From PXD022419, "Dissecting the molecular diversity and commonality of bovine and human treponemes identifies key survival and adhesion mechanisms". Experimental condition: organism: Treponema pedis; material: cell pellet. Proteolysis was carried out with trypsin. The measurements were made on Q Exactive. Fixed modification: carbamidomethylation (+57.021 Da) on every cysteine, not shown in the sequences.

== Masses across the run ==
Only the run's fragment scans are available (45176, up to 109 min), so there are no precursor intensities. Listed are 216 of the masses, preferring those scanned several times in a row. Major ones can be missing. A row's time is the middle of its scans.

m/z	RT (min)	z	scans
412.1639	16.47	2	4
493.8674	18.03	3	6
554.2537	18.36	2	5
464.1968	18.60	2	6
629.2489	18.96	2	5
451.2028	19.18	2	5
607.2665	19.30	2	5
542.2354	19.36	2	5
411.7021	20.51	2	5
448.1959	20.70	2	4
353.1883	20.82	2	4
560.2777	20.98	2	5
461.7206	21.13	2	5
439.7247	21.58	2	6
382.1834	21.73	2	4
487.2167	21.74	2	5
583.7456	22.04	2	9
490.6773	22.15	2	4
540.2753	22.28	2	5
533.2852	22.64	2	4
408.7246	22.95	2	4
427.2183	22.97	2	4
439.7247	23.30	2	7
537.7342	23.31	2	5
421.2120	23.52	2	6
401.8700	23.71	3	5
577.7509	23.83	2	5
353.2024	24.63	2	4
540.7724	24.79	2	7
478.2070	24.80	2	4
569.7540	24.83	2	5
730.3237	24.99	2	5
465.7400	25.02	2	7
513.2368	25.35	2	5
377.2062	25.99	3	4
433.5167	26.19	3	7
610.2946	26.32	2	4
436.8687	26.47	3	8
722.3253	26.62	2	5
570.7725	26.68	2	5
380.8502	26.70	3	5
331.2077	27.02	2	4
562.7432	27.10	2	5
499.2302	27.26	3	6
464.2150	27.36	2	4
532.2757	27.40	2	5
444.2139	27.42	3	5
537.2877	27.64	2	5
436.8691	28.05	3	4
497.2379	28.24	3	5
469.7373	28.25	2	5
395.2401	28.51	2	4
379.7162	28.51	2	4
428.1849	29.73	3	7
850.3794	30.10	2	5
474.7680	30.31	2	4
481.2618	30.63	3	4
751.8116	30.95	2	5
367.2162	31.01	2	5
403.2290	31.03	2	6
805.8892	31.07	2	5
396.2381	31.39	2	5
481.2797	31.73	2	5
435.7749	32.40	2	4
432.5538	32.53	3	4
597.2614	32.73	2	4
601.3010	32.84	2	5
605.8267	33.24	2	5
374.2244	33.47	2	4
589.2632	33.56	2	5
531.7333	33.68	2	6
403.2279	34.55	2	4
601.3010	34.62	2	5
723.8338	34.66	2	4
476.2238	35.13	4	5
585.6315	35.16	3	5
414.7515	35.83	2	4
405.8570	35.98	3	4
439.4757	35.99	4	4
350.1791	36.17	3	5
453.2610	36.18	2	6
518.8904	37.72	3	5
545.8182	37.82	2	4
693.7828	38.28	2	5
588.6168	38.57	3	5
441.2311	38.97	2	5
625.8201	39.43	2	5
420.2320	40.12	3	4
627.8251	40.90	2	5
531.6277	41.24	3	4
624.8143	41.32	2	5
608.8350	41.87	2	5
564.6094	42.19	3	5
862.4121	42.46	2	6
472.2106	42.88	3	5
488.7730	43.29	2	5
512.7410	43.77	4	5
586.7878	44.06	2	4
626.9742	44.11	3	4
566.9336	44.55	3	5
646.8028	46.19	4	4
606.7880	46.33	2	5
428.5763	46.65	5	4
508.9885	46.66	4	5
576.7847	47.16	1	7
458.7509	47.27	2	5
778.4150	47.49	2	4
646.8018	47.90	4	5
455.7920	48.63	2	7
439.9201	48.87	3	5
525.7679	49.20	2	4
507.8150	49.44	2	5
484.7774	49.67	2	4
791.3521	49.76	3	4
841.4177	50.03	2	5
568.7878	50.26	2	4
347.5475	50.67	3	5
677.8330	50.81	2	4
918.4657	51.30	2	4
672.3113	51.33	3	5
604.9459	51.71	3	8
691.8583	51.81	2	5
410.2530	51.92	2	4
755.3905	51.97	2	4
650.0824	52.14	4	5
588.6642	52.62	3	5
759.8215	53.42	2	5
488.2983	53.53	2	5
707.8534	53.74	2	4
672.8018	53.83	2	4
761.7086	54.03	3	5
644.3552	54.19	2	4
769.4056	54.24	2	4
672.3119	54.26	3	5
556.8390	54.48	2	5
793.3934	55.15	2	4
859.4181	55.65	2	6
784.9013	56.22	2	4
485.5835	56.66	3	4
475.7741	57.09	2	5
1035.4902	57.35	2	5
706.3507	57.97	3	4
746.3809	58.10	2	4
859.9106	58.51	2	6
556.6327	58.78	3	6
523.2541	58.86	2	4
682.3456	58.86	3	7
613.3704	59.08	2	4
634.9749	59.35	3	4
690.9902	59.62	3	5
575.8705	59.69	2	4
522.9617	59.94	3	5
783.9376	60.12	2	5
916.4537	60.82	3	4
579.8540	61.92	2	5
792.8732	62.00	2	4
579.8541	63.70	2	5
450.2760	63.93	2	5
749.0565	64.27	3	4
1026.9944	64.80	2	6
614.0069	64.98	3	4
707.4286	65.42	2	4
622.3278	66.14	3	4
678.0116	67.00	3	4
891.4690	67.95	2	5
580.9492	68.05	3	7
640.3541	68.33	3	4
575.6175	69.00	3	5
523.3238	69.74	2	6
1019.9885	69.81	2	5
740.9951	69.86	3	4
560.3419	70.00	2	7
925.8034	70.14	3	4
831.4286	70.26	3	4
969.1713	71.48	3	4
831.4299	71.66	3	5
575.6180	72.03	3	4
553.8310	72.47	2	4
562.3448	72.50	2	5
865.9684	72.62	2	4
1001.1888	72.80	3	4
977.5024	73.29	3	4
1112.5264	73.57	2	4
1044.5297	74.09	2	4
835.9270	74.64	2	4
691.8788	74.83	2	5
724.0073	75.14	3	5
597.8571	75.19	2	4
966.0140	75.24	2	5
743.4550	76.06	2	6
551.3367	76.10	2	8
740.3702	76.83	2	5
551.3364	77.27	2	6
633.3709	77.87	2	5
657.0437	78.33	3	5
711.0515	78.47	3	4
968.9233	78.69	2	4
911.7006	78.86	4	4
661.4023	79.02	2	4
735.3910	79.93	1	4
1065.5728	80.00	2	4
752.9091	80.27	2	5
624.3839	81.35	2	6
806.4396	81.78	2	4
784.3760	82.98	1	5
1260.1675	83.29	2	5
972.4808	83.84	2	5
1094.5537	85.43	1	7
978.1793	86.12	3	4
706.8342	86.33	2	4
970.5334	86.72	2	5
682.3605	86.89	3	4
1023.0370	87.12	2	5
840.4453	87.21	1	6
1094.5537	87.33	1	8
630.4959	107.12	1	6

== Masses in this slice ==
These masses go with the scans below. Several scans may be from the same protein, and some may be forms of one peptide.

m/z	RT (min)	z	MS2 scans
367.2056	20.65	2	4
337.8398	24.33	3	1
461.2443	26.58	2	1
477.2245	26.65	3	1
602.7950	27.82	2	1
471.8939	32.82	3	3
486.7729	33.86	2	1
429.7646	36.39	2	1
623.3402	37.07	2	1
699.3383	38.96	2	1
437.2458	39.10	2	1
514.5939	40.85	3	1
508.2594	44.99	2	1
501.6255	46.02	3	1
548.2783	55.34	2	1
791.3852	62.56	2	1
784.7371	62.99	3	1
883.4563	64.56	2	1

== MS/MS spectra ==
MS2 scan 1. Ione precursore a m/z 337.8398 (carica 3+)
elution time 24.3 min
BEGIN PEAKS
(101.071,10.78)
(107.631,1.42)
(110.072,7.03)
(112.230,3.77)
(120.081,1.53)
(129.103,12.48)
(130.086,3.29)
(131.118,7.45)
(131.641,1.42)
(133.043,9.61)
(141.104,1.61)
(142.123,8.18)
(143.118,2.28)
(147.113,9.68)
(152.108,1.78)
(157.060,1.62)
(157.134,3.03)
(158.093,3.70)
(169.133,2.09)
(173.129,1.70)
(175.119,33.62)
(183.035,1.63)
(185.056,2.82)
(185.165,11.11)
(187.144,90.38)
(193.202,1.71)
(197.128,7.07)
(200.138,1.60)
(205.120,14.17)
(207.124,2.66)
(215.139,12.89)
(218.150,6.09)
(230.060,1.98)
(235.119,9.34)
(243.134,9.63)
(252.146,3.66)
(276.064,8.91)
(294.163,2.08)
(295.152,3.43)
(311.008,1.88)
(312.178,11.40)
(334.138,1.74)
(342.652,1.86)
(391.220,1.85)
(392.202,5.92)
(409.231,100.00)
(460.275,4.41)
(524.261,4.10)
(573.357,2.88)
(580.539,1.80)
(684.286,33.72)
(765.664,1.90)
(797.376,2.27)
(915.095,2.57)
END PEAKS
Best match: ITLCDPHR (high)
Assigned peaks:
110.072 H immonium
133.043 C(cam) immonium
158.093 y1-NH3
175.119 y1
187.144 a2
197.128 b2-H2O
205.120 y3++
207.124 internal-PH-CO
215.139 b2
235.119 internal-PH
276.064 internal-CD
295.152 y2-NH3
312.178 y2
334.138 y5-NH3++
342.652 y5++
391.220 y3-H2O
392.202 y3-NH3
409.231 y3
524.261 y4
684.286 y5
797.376 y6

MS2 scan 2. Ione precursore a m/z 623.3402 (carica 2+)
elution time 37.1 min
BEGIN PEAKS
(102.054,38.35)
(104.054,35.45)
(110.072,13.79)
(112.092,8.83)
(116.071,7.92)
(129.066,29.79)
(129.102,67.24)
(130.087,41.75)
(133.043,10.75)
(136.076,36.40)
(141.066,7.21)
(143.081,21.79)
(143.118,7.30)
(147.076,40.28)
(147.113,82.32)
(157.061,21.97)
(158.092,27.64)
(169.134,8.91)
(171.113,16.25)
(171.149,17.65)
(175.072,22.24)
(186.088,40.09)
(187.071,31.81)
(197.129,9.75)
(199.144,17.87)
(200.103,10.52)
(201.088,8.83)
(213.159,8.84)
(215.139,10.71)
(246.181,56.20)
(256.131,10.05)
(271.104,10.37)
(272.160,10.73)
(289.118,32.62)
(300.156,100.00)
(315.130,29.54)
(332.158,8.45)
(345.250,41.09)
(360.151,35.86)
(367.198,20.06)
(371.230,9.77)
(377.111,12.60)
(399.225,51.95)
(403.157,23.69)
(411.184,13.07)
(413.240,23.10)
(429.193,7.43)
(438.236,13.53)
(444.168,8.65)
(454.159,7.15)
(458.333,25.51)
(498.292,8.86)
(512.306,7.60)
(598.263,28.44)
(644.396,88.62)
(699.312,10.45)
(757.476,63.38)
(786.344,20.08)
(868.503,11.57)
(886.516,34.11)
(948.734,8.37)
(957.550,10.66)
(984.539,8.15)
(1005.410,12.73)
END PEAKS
Best match: SSNAEIGEIVVK (high)
Assigned peaks:
102.054 E immonium
129.102 y1-H2O
130.087 y1-NH3
147.076 a2
147.113 y1
157.061 b2-H2O
175.072 b2
246.181 y2
271.104 b3-H2O
289.118 b3
300.156 internal-EIG
315.130 internal-NAE
332.158 a4
345.250 y3
360.151 b4
399.225 internal-GEIV
413.240 internal-IGEI
458.333 y4
644.396 y6
757.476 y7
868.503 y8-H2O
886.516 y8
957.550 y9
Probably mixed in: AQNM[+15.9949]DALTSMSTCAGYK (3+, m/z 622.27): b2 200.103, y3 367.198, y4 438.236, y5 598.263, y6 699.312, y7 786.344

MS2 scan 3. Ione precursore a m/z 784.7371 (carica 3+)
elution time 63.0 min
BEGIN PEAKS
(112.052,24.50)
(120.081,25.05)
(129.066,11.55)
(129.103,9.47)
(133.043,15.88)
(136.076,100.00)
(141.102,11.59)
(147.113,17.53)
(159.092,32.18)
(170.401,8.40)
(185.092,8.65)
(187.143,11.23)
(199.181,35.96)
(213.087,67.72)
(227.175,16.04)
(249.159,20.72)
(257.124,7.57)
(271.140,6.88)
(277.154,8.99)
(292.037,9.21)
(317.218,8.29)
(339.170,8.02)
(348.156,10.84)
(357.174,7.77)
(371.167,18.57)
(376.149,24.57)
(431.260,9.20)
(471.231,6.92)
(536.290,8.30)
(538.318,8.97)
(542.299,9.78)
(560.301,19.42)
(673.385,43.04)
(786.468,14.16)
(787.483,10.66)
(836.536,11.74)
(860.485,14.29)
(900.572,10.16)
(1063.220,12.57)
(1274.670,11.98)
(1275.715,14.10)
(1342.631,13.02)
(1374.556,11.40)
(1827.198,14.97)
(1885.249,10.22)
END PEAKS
Best match: YLNAGQTCVAPDYLLLENAVK (fairly high)
Assigned peaks:
129.103 y1-H2O
133.043 C(cam) immonium
136.076 Y immonium
147.113 y1
249.159 a2
257.124 internal-AGQ
277.154 b2
317.218 y3
357.174 internal-LEN
371.167 internal-NAGQ
376.149 internal-PDY
431.260 y4
560.301 y5
673.385 y6
786.468 y7

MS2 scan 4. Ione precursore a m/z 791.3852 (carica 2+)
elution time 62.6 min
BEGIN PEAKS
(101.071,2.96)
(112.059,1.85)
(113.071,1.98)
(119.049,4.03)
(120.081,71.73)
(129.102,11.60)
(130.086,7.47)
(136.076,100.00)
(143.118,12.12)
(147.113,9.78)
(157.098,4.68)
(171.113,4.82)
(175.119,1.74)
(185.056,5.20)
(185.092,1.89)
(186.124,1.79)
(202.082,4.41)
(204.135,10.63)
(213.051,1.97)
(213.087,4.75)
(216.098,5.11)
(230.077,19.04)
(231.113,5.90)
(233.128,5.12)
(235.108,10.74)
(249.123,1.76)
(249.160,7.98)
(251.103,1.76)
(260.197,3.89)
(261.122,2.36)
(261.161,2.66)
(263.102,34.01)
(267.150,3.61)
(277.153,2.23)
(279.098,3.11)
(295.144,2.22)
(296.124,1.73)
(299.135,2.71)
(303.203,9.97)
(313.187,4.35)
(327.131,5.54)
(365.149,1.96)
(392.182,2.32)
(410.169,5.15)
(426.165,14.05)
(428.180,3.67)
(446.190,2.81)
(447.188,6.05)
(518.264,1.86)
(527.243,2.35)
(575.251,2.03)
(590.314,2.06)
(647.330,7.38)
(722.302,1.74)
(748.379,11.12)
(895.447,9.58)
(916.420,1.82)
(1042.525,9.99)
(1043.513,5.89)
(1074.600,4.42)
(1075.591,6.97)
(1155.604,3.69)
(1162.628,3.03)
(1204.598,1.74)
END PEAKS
Best match: FDYIFFTGGTEVGK isolated at M+1 (high)
Assigned peaks:
120.081 F immonium
129.102 y1-H2O
130.086 y1-NH3
136.076 Y immonium
147.113 y1
157.098 internal-VG
186.124 y2-H2O
204.135 y2
216.098 internal-TGG
231.113 internal-FT-H2O
235.108 a2
249.123 internal-FT
249.160 internal-YI-CO
251.103 internal-DY-CO
261.161 internal-IF
263.102 b2
267.150 internal-FF-CO
277.153 internal-YI
279.098 internal-DY
295.144 internal-FF
303.203 y3
392.182 internal-DYI
426.165 b3
590.314 y6
647.330 y7
748.379 y8
895.447 y9
916.420 b7-H2O
1042.525 y10
1155.604 y11

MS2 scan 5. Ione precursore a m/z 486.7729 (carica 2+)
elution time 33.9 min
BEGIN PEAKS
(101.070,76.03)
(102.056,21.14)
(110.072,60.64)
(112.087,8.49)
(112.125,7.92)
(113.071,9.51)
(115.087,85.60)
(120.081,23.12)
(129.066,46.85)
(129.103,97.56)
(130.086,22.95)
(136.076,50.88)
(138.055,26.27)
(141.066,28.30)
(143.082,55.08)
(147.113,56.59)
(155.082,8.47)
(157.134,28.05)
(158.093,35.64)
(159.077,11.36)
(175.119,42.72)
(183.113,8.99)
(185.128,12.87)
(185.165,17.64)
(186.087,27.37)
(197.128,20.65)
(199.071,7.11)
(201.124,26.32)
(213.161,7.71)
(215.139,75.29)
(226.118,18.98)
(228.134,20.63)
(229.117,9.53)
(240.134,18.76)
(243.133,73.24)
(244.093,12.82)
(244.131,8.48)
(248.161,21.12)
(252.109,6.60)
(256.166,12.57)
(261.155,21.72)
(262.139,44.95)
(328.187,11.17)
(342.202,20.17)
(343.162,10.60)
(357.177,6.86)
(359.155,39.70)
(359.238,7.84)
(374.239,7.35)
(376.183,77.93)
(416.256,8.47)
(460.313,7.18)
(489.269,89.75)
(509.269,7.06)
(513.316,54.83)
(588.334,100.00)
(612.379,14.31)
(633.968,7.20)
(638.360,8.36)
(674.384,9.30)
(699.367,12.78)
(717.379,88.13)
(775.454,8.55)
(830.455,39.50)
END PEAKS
Best match: AALEVLNDK (high)
Assigned peaks:
102.056 E immonium
115.087 a2
129.103 y1-H2O
130.086 y1-NH3
143.082 b2
147.113 y1
244.131 y2-H2O
256.166 b3
262.139 y2
342.202 internal-LEV
343.162 internal-LND
359.155 y3-NH3
376.183 y3
489.269 y4
588.334 y5
699.367 y6-H2O
717.379 y6
830.455 y7

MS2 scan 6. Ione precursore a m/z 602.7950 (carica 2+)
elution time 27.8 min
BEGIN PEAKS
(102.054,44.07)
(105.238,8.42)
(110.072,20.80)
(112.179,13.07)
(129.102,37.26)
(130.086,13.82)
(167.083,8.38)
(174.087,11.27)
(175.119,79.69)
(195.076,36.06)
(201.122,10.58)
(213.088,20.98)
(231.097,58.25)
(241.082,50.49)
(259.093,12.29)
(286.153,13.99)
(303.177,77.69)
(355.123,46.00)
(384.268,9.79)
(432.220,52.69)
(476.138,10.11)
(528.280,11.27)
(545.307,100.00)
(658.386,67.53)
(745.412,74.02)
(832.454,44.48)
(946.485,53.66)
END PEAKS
Best match: EENSSLLEQR (high)
Assigned peaks:
102.054 a1
175.119 y1
201.122 internal-SL
231.097 a2
241.082 b2-H2O
259.093 b2
286.153 y2-NH3
303.177 y2
355.123 b3-H2O
432.220 y3
528.280 y4-NH3
545.307 y4
658.386 y5
745.412 y6
832.454 y7
946.485 y8

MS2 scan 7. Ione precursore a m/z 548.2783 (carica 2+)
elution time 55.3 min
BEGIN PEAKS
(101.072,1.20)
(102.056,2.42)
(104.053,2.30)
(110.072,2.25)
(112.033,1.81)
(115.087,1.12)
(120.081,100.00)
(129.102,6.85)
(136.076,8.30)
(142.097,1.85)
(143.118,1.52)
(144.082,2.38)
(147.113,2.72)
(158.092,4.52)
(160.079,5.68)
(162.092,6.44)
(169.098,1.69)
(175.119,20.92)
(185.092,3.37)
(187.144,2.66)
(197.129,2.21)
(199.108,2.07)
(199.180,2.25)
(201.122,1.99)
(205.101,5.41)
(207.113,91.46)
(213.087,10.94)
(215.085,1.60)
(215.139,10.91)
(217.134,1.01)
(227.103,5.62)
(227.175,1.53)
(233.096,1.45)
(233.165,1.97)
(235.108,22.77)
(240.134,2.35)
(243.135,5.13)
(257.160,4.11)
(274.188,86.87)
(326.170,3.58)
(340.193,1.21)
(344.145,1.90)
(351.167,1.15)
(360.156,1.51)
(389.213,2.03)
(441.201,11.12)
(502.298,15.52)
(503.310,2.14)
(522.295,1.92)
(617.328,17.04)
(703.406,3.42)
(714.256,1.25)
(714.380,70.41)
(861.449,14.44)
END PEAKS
Best match: SFFPDIDVR (high)
Assigned peaks:
120.081 F immonium
158.092 y1-NH3
175.119 y1
185.092 internal-PD-CO
207.113 a2
213.087 internal-PD
235.108 b2
257.160 y2-NH3
274.188 y2
326.170 internal-PDI
344.145 internal-DID
360.156 internal-FPD
389.213 y3
441.201 internal-PDID
502.298 y4
617.328 y5
714.380 y6
861.449 y7

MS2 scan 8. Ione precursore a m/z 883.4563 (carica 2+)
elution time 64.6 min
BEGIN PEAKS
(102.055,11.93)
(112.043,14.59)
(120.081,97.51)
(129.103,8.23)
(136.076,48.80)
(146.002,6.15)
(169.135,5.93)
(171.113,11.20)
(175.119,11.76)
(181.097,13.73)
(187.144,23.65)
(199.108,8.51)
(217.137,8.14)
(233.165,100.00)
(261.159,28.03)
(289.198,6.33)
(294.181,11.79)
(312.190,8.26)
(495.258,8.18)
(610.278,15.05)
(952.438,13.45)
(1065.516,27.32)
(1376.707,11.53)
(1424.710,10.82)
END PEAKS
Best match: FIEPTILDNIDFNSK (fairly high)
Assigned peaks:
102.055 E immonium
120.081 F immonium
129.103 y1-H2O
171.113 internal-PT-CO
181.097 internal-PT-H2O
199.108 internal-PT
233.165 a2
261.159 b2
294.181 internal-PTI-H2O
312.190 internal-PTI
495.258 y4
610.278 y5
952.438 y8
1065.516 y9
1376.707 y12

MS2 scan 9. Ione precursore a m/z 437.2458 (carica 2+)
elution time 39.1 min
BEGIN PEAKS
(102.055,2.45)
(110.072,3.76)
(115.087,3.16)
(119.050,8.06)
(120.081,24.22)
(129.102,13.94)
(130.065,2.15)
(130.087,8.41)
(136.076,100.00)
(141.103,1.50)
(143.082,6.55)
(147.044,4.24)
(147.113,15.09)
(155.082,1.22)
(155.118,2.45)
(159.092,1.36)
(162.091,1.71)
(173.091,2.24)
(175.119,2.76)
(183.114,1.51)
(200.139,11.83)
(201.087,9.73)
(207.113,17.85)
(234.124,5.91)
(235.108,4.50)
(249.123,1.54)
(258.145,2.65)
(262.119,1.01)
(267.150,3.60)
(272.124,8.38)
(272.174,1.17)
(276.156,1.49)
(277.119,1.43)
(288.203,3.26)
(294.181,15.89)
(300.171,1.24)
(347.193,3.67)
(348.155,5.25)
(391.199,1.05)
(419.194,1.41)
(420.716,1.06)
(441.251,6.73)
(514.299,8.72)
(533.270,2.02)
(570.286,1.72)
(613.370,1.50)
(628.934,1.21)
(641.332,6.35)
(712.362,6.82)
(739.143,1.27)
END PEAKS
Best match: not identified

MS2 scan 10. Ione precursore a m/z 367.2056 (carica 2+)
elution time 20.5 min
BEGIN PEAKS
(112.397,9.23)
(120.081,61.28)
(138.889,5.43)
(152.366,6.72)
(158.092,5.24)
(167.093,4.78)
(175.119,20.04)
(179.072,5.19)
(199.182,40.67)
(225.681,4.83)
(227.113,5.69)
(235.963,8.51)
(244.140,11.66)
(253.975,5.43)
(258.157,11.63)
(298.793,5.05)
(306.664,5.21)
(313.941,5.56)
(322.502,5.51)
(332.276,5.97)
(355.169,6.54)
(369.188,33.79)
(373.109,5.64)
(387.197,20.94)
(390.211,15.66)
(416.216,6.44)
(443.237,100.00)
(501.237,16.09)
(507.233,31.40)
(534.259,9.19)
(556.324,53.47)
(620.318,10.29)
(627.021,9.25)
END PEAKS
Best match: LIGM[+15.9949]GAR (fairly high)
Assigned peaks:
158.092 y1-NH3
175.119 y1
199.182 a2
443.237 y5-CH4SO
507.233 y5
556.324 y6-CH4SO
620.318 y6

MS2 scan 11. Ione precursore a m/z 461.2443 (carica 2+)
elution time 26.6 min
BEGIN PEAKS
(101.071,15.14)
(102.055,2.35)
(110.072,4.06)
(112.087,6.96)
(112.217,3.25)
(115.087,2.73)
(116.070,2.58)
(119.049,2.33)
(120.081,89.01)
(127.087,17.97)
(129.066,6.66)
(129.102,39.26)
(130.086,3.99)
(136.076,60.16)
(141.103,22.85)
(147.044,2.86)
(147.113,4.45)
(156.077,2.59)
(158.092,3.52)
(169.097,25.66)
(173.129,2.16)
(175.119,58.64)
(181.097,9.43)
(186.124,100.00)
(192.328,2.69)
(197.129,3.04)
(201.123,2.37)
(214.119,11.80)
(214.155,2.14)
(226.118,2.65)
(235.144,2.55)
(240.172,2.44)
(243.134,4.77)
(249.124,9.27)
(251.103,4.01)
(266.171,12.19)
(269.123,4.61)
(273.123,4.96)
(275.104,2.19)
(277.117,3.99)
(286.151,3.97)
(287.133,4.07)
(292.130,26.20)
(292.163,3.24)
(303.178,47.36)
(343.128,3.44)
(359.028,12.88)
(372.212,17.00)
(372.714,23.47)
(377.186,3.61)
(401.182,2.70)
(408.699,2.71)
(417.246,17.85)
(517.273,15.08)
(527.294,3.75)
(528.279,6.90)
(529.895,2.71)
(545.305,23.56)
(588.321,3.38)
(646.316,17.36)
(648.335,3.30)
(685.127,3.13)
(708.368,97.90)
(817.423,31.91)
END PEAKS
Best match: NVYQIER (fairly high)
Assigned peaks:
101.071 Q immonium
102.055 E immonium
112.087 R-NH3 immonium
136.076 Y immonium
158.092 y1-NH3
175.119 y1
186.124 a2
214.119 b2
243.134 internal-IE
286.151 y2-H2O
287.133 y2-NH3
292.130 internal-YQ
377.186 b3
417.246 y3
527.294 y4-H2O
528.279 y4-NH3
545.305 y4
708.368 y5

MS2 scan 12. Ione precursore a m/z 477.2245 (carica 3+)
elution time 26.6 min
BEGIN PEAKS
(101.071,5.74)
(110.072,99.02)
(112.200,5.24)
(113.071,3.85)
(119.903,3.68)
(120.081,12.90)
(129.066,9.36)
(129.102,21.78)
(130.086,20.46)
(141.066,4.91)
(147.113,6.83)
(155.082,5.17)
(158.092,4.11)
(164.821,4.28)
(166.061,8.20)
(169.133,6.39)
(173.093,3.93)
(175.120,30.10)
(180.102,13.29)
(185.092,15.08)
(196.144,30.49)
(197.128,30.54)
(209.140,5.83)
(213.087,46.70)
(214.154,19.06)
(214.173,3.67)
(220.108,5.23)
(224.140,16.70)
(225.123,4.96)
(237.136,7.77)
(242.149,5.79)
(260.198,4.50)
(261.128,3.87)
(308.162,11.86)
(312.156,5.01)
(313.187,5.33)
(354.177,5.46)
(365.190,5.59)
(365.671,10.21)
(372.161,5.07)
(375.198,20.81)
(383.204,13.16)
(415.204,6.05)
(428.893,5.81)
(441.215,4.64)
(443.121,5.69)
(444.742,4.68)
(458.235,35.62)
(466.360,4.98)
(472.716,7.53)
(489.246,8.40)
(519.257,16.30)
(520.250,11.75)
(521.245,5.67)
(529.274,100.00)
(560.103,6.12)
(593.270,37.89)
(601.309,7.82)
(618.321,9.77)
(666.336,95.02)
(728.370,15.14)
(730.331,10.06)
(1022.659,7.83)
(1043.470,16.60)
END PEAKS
Best match: QLM[+15.9949]PDVHAM[+15.9949]AER (high)
Assigned peaks:
101.071 a1
110.072 H immonium
158.092 y1-NH3
175.120 y1
214.154 a2
224.140 b2-H2O
225.123 b2-NH3
242.149 b2
312.156 internal-PDV
365.671 y6++
372.161 b3-NH3
375.198 y3
383.204 y7-CH4SO++
415.204 y7++
458.235 y4-CH4SO
472.716 y8++
489.246 y9-CH4SO++
520.250 internal-PDVHA
521.245 y9++
529.274 y5-CH4SO
593.270 y5
666.336 y6-CH4SO
730.331 y6

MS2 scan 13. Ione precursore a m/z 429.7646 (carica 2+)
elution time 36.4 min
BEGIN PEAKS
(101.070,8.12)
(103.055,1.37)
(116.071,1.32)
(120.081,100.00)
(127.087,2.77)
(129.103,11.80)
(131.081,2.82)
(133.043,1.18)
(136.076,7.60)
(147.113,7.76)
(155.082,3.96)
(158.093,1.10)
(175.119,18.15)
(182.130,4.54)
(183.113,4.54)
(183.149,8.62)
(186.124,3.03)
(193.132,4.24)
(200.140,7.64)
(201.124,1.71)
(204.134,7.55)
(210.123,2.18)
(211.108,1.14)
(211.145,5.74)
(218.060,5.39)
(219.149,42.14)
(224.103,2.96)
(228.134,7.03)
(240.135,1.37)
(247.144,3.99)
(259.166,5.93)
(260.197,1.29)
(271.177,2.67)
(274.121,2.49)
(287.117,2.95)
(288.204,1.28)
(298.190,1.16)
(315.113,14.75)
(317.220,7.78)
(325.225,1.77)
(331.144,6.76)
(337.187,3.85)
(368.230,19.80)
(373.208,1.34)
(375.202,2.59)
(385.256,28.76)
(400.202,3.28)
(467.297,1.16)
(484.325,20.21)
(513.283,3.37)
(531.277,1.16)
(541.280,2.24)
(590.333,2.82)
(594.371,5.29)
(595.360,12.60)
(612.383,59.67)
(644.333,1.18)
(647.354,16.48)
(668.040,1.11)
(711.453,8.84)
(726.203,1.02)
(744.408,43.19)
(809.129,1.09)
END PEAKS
Best match: FVQVPIR (high)
Assigned peaks:
101.070 Q immonium
120.081 F immonium
158.093 y1-NH3
175.119 y1
200.140 internal-VQ-CO
219.149 a2
228.134 internal-VQ
247.144 b2
271.177 y2-NH3
288.204 y2
368.230 y3-NH3
375.202 b3
385.256 y3
467.297 y4-NH3
484.325 y4
595.360 y5-NH3
612.383 y5
711.453 y6
Probably mixed in: IPGCILGK (2+, m/z 429.25): y1 147.113, y2 204.134, b2 211.145, y3 317.220, b5 541.280, y5 590.333, y6 647.354, y7 744.408

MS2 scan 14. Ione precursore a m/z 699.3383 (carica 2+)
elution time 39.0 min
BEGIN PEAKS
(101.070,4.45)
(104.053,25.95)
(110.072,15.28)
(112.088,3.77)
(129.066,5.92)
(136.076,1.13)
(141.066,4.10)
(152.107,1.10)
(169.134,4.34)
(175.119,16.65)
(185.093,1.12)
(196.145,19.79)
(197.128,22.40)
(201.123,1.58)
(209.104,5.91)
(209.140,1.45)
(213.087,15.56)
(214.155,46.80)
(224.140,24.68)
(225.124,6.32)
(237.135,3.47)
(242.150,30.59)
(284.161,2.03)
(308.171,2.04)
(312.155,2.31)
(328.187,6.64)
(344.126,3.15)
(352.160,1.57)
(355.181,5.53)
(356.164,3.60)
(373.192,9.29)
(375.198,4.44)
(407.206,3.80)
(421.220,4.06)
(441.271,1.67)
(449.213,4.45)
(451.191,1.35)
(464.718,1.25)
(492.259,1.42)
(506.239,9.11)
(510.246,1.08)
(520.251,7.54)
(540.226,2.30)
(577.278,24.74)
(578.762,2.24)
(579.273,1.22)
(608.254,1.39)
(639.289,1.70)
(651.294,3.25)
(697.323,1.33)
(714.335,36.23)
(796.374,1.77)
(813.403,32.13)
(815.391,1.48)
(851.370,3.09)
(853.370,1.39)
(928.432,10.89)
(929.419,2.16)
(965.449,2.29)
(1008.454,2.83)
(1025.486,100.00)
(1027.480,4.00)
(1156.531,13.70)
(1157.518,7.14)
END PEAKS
Relative to scan 12, this peptide measures about 31.99 Da lighter. Shared peaks include scan 12's b2, y1 and y3.
Best match: QLMPDVHAMAER (high)
Assigned peaks:
101.070 a1
104.053 M immonium
110.072 H immonium
112.088 R-NH3 immonium
175.119 y1
185.093 internal-PD-CO
209.104 internal-HA
209.140 internal-VH-CO
213.087 internal-PD
214.155 a2
224.140 b2-H2O
225.124 b2-NH3
237.135 internal-VH
242.150 b2
308.171 internal-VHA
312.155 internal-PDV
344.126 internal-MPD
352.160 internal-DVH
355.181 b3-H2O
356.164 b3-NH3
373.192 b3
375.198 y3
407.206 y7++
449.213 internal-PDVH
464.718 y8++
506.239 y4
520.251 internal-PDVHA
577.278 y5
578.762 y10++
651.294 internal-PDVHAM
714.335 y6
796.374 y7-NH3
813.403 y7
928.432 y8
1008.454 y9-NH3
1025.486 y9
1156.531 y10

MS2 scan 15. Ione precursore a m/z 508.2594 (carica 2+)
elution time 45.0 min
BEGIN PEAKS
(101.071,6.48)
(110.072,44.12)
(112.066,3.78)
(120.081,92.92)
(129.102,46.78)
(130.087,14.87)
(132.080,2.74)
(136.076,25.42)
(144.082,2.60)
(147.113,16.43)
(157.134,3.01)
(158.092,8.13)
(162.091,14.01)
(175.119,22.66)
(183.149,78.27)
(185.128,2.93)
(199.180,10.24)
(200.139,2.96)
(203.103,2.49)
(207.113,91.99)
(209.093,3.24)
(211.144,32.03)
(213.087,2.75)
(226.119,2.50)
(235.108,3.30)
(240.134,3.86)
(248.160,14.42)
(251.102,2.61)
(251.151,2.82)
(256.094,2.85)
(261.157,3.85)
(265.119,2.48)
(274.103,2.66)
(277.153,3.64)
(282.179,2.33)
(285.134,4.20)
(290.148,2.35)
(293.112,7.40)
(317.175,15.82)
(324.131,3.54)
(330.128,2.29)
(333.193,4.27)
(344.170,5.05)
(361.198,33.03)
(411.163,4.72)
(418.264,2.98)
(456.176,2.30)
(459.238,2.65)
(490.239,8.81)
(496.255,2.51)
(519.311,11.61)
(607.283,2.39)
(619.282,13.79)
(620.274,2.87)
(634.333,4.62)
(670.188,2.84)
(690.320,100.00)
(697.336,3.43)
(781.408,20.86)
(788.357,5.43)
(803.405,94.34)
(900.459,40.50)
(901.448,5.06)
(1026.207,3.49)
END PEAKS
Best match: SFFDTGITK (high)
Assigned peaks:
120.081 F immonium
129.102 y1-H2O
130.087 y1-NH3
147.113 y1
207.113 a2
235.108 b2
248.160 y2
251.151 y5-H2O++
256.094 internal-DTG-H2O
274.103 internal-DTG
418.264 y4
519.311 y5
634.333 y6
781.408 y7
Probably mixed in: LPLAEEWR (2+, m/z 507.28): y1 175.119, b2 211.144, y2 361.198, y3 490.239, y4 619.282, y5 690.320, y6 803.405, y7 900.459

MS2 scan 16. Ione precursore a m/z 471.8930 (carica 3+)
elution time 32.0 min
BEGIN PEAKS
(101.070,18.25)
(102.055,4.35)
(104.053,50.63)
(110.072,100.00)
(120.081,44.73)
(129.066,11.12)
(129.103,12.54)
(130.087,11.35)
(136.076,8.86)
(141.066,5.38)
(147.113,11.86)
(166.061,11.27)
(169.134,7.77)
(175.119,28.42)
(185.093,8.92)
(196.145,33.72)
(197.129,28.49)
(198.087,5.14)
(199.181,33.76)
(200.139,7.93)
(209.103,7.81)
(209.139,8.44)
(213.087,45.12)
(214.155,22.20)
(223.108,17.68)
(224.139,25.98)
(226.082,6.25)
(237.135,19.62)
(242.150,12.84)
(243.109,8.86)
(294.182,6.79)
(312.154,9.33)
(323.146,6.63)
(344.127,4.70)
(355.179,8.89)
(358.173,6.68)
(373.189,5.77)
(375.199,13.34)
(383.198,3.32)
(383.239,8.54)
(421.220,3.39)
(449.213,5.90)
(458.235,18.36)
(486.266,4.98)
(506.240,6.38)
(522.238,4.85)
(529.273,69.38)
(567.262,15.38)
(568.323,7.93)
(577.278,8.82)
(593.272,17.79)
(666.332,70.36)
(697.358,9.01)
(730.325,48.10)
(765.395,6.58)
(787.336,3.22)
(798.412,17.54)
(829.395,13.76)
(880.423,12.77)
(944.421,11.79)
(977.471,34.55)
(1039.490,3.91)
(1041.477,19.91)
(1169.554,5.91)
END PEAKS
Compared with scan 12, the neutral mass is about 15.99 Da lighter. Shared peaks include that scan's b2, y1, y3, y5 and y6.
Best match: QLMPDVHAM[+15.9949]AER (high)
Assigned peaks:
101.070 a1
102.055 E immonium
104.053 M immonium
110.072 H immonium
175.119 y1
185.093 internal-PD-CO
209.103 internal-HA
209.139 internal-VH-CO
213.087 internal-PD
214.155 a2
224.139 b2-H2O
237.135 internal-VH
242.150 b2
312.154 internal-PDV
344.127 internal-MPD
355.179 b3-H2O
358.173 y3-NH3
373.189 b3
375.199 y3
449.213 internal-PDVH
458.235 y4-CH4SO
522.238 y4
529.273 y5-CH4SO
567.262 b5-H2O
593.272 y5
666.332 b6-H2O
730.325 y6
765.395 y7-CH4SO
829.395 y7
880.423 y8-CH4SO
944.421 y8
1039.490 b9
1041.477 y9
Probably mixed in: LIQNFTEGQHVK (3+, m/z 471.92): y1 147.113, y3 383.239, y5 568.323, y6 697.358, y7 798.412

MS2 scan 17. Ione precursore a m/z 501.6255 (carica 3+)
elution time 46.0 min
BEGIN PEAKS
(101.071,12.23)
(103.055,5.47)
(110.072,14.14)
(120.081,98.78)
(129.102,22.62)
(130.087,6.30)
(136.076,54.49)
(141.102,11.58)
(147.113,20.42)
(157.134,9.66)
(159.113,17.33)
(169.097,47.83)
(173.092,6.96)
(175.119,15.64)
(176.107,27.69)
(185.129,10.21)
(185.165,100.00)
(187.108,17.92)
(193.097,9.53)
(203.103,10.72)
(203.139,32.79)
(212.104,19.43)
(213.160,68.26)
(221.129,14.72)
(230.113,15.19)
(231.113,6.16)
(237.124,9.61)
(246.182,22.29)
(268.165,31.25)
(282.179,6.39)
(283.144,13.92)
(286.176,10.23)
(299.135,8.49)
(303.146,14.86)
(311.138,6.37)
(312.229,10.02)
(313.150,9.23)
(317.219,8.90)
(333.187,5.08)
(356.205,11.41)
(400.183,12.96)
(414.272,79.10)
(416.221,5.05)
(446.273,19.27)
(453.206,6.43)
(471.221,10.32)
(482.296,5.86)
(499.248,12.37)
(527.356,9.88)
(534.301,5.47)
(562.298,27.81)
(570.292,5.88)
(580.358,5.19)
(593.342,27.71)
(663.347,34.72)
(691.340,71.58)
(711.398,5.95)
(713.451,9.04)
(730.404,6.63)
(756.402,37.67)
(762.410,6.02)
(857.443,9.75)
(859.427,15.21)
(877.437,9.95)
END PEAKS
Best match: YRLEEVSVIPAVK (high)
Assigned peaks:
129.102 y1-H2O
130.087 y1-NH3
136.076 Y immonium
147.113 y1
159.113 y3++
246.182 y2
268.165 internal-PAV
282.179 internal-IPA
286.176 internal-VSV
303.146 b2-NH3
317.219 y3
414.272 y4
527.356 y5
534.301 a4
562.298 b4
663.347 a5
691.340 b5
713.451 y7
859.427 b7-H2O
877.437 b7

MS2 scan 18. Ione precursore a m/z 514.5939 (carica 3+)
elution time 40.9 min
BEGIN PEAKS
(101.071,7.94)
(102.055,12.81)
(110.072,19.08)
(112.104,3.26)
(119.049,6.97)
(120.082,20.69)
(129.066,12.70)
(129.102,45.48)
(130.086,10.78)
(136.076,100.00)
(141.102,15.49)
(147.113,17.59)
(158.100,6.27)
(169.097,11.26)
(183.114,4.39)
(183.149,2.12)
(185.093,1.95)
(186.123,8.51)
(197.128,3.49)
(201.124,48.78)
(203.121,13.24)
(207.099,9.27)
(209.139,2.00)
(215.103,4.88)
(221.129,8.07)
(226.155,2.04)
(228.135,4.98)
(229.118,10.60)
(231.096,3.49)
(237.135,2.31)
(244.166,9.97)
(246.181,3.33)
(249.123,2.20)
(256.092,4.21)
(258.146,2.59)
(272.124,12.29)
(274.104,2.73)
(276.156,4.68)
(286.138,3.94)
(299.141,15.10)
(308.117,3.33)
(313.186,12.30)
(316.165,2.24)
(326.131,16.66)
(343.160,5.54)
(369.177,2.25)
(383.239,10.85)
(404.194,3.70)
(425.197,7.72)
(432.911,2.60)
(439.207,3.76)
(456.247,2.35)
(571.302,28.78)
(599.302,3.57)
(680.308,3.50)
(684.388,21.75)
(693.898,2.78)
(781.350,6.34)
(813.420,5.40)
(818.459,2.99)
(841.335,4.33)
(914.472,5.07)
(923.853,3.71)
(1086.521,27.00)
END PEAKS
Best match: AGVDIGDTEIGMHVK (high)
Assigned peaks:
101.071 a2
102.055 E immonium
110.072 H immonium
129.066 b2
129.102 y1-H2O
130.086 y1-NH3
147.113 y1
228.135 b3
246.181 y2
256.092 internal-GDT-H2O
272.124 internal-GVD
274.104 internal-GDT
286.138 internal-DIG
326.131 internal-GMH
343.160 b4
383.239 y3
425.197 internal-GMHV
456.247 b5
571.302 y5
684.388 y6
813.420 y7
914.472 y8
1086.521 y10

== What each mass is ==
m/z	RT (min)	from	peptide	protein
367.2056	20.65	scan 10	LIGM[+15.9949]GAR	murA
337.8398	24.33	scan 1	ITLCDPHR	murA
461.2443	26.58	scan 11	NVYQIER	murA
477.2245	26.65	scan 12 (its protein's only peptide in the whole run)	QLM[+15.9949]PDVHAM[+15.9949]AER	Thioredoxin (A0AA87TEA1) (rests on one peptide)
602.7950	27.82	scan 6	EENSSLLEQR	Aldehyde dehydrogenase (S6A8E4)
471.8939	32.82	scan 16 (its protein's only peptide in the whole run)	QLMPDVHAM[+15.9949]AER	Thioredoxin (A0AA87TEA1) (rests on one peptide)
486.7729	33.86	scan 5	AALEVLNDK	UPF0340 protein TPE_2098 (S5ZPP3)
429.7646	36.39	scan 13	FVQVPIR	UPF0340 protein TPE_2098 (S5ZPP3)
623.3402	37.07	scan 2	SSNAEIGEIVVK	UPF0340 protein TPE_2098 (S5ZPP3)
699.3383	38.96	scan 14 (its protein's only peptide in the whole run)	QLMPDVHAMAER	Thioredoxin (A0AA87TEA1) (rests on one peptide)
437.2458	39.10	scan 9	unknown	-
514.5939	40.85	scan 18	AGVDIGDTEIGMHVK	UPF0340 protein TPE_2098 (S5ZPP3)
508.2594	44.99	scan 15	SFFDTGITK	Aldehyde dehydrogenase (S6A8E4)
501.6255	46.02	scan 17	YRLEEVSVIPAVK	UPF0340 protein TPE_2098 (S5ZPP3)
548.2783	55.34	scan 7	SFFPDIDVR	Aldehyde dehydrogenase (S6A8E4)
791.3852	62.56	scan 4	FDYIFFTGGTEVGK isolated at M+1	Aldehyde dehydrogenase (S6A8E4)
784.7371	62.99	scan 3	YLNAGQTCVAPDYLLLENAVK	Aldehyde dehydrogenase (S6A8E4)
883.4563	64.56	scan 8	FIEPTILDNIDFNSK	Aldehyde dehydrogenase (S6A8E4)

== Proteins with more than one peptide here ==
- Scans 1, 10 and 11: 3 peptides of UDP-N-acetylglucosamine 1-carboxyvinyltransferase (murA, A0AA87NT94, Treponema medium). These scans cover residues 345-359 and 399-405 of its 428 residues.
- Scans 2, 5, 13, 17 and 18: 5 peptides of UPF0340 protein TPE_2098 (TPE_2098, S5ZPP3, Treponema pedis). These scans cover residues 52-72, 98-110 and 136-157 of its 188 residues.
- Scans 3, 4, 6, 7, 8 and 15: 6 peptides of Aldehyde dehydrogenase (TPE_1189, S6A8E4, Treponema pedis). These scans cover residues 14-22, 172-195, 238-258, 316-330 and 433-441 of its 457 residues.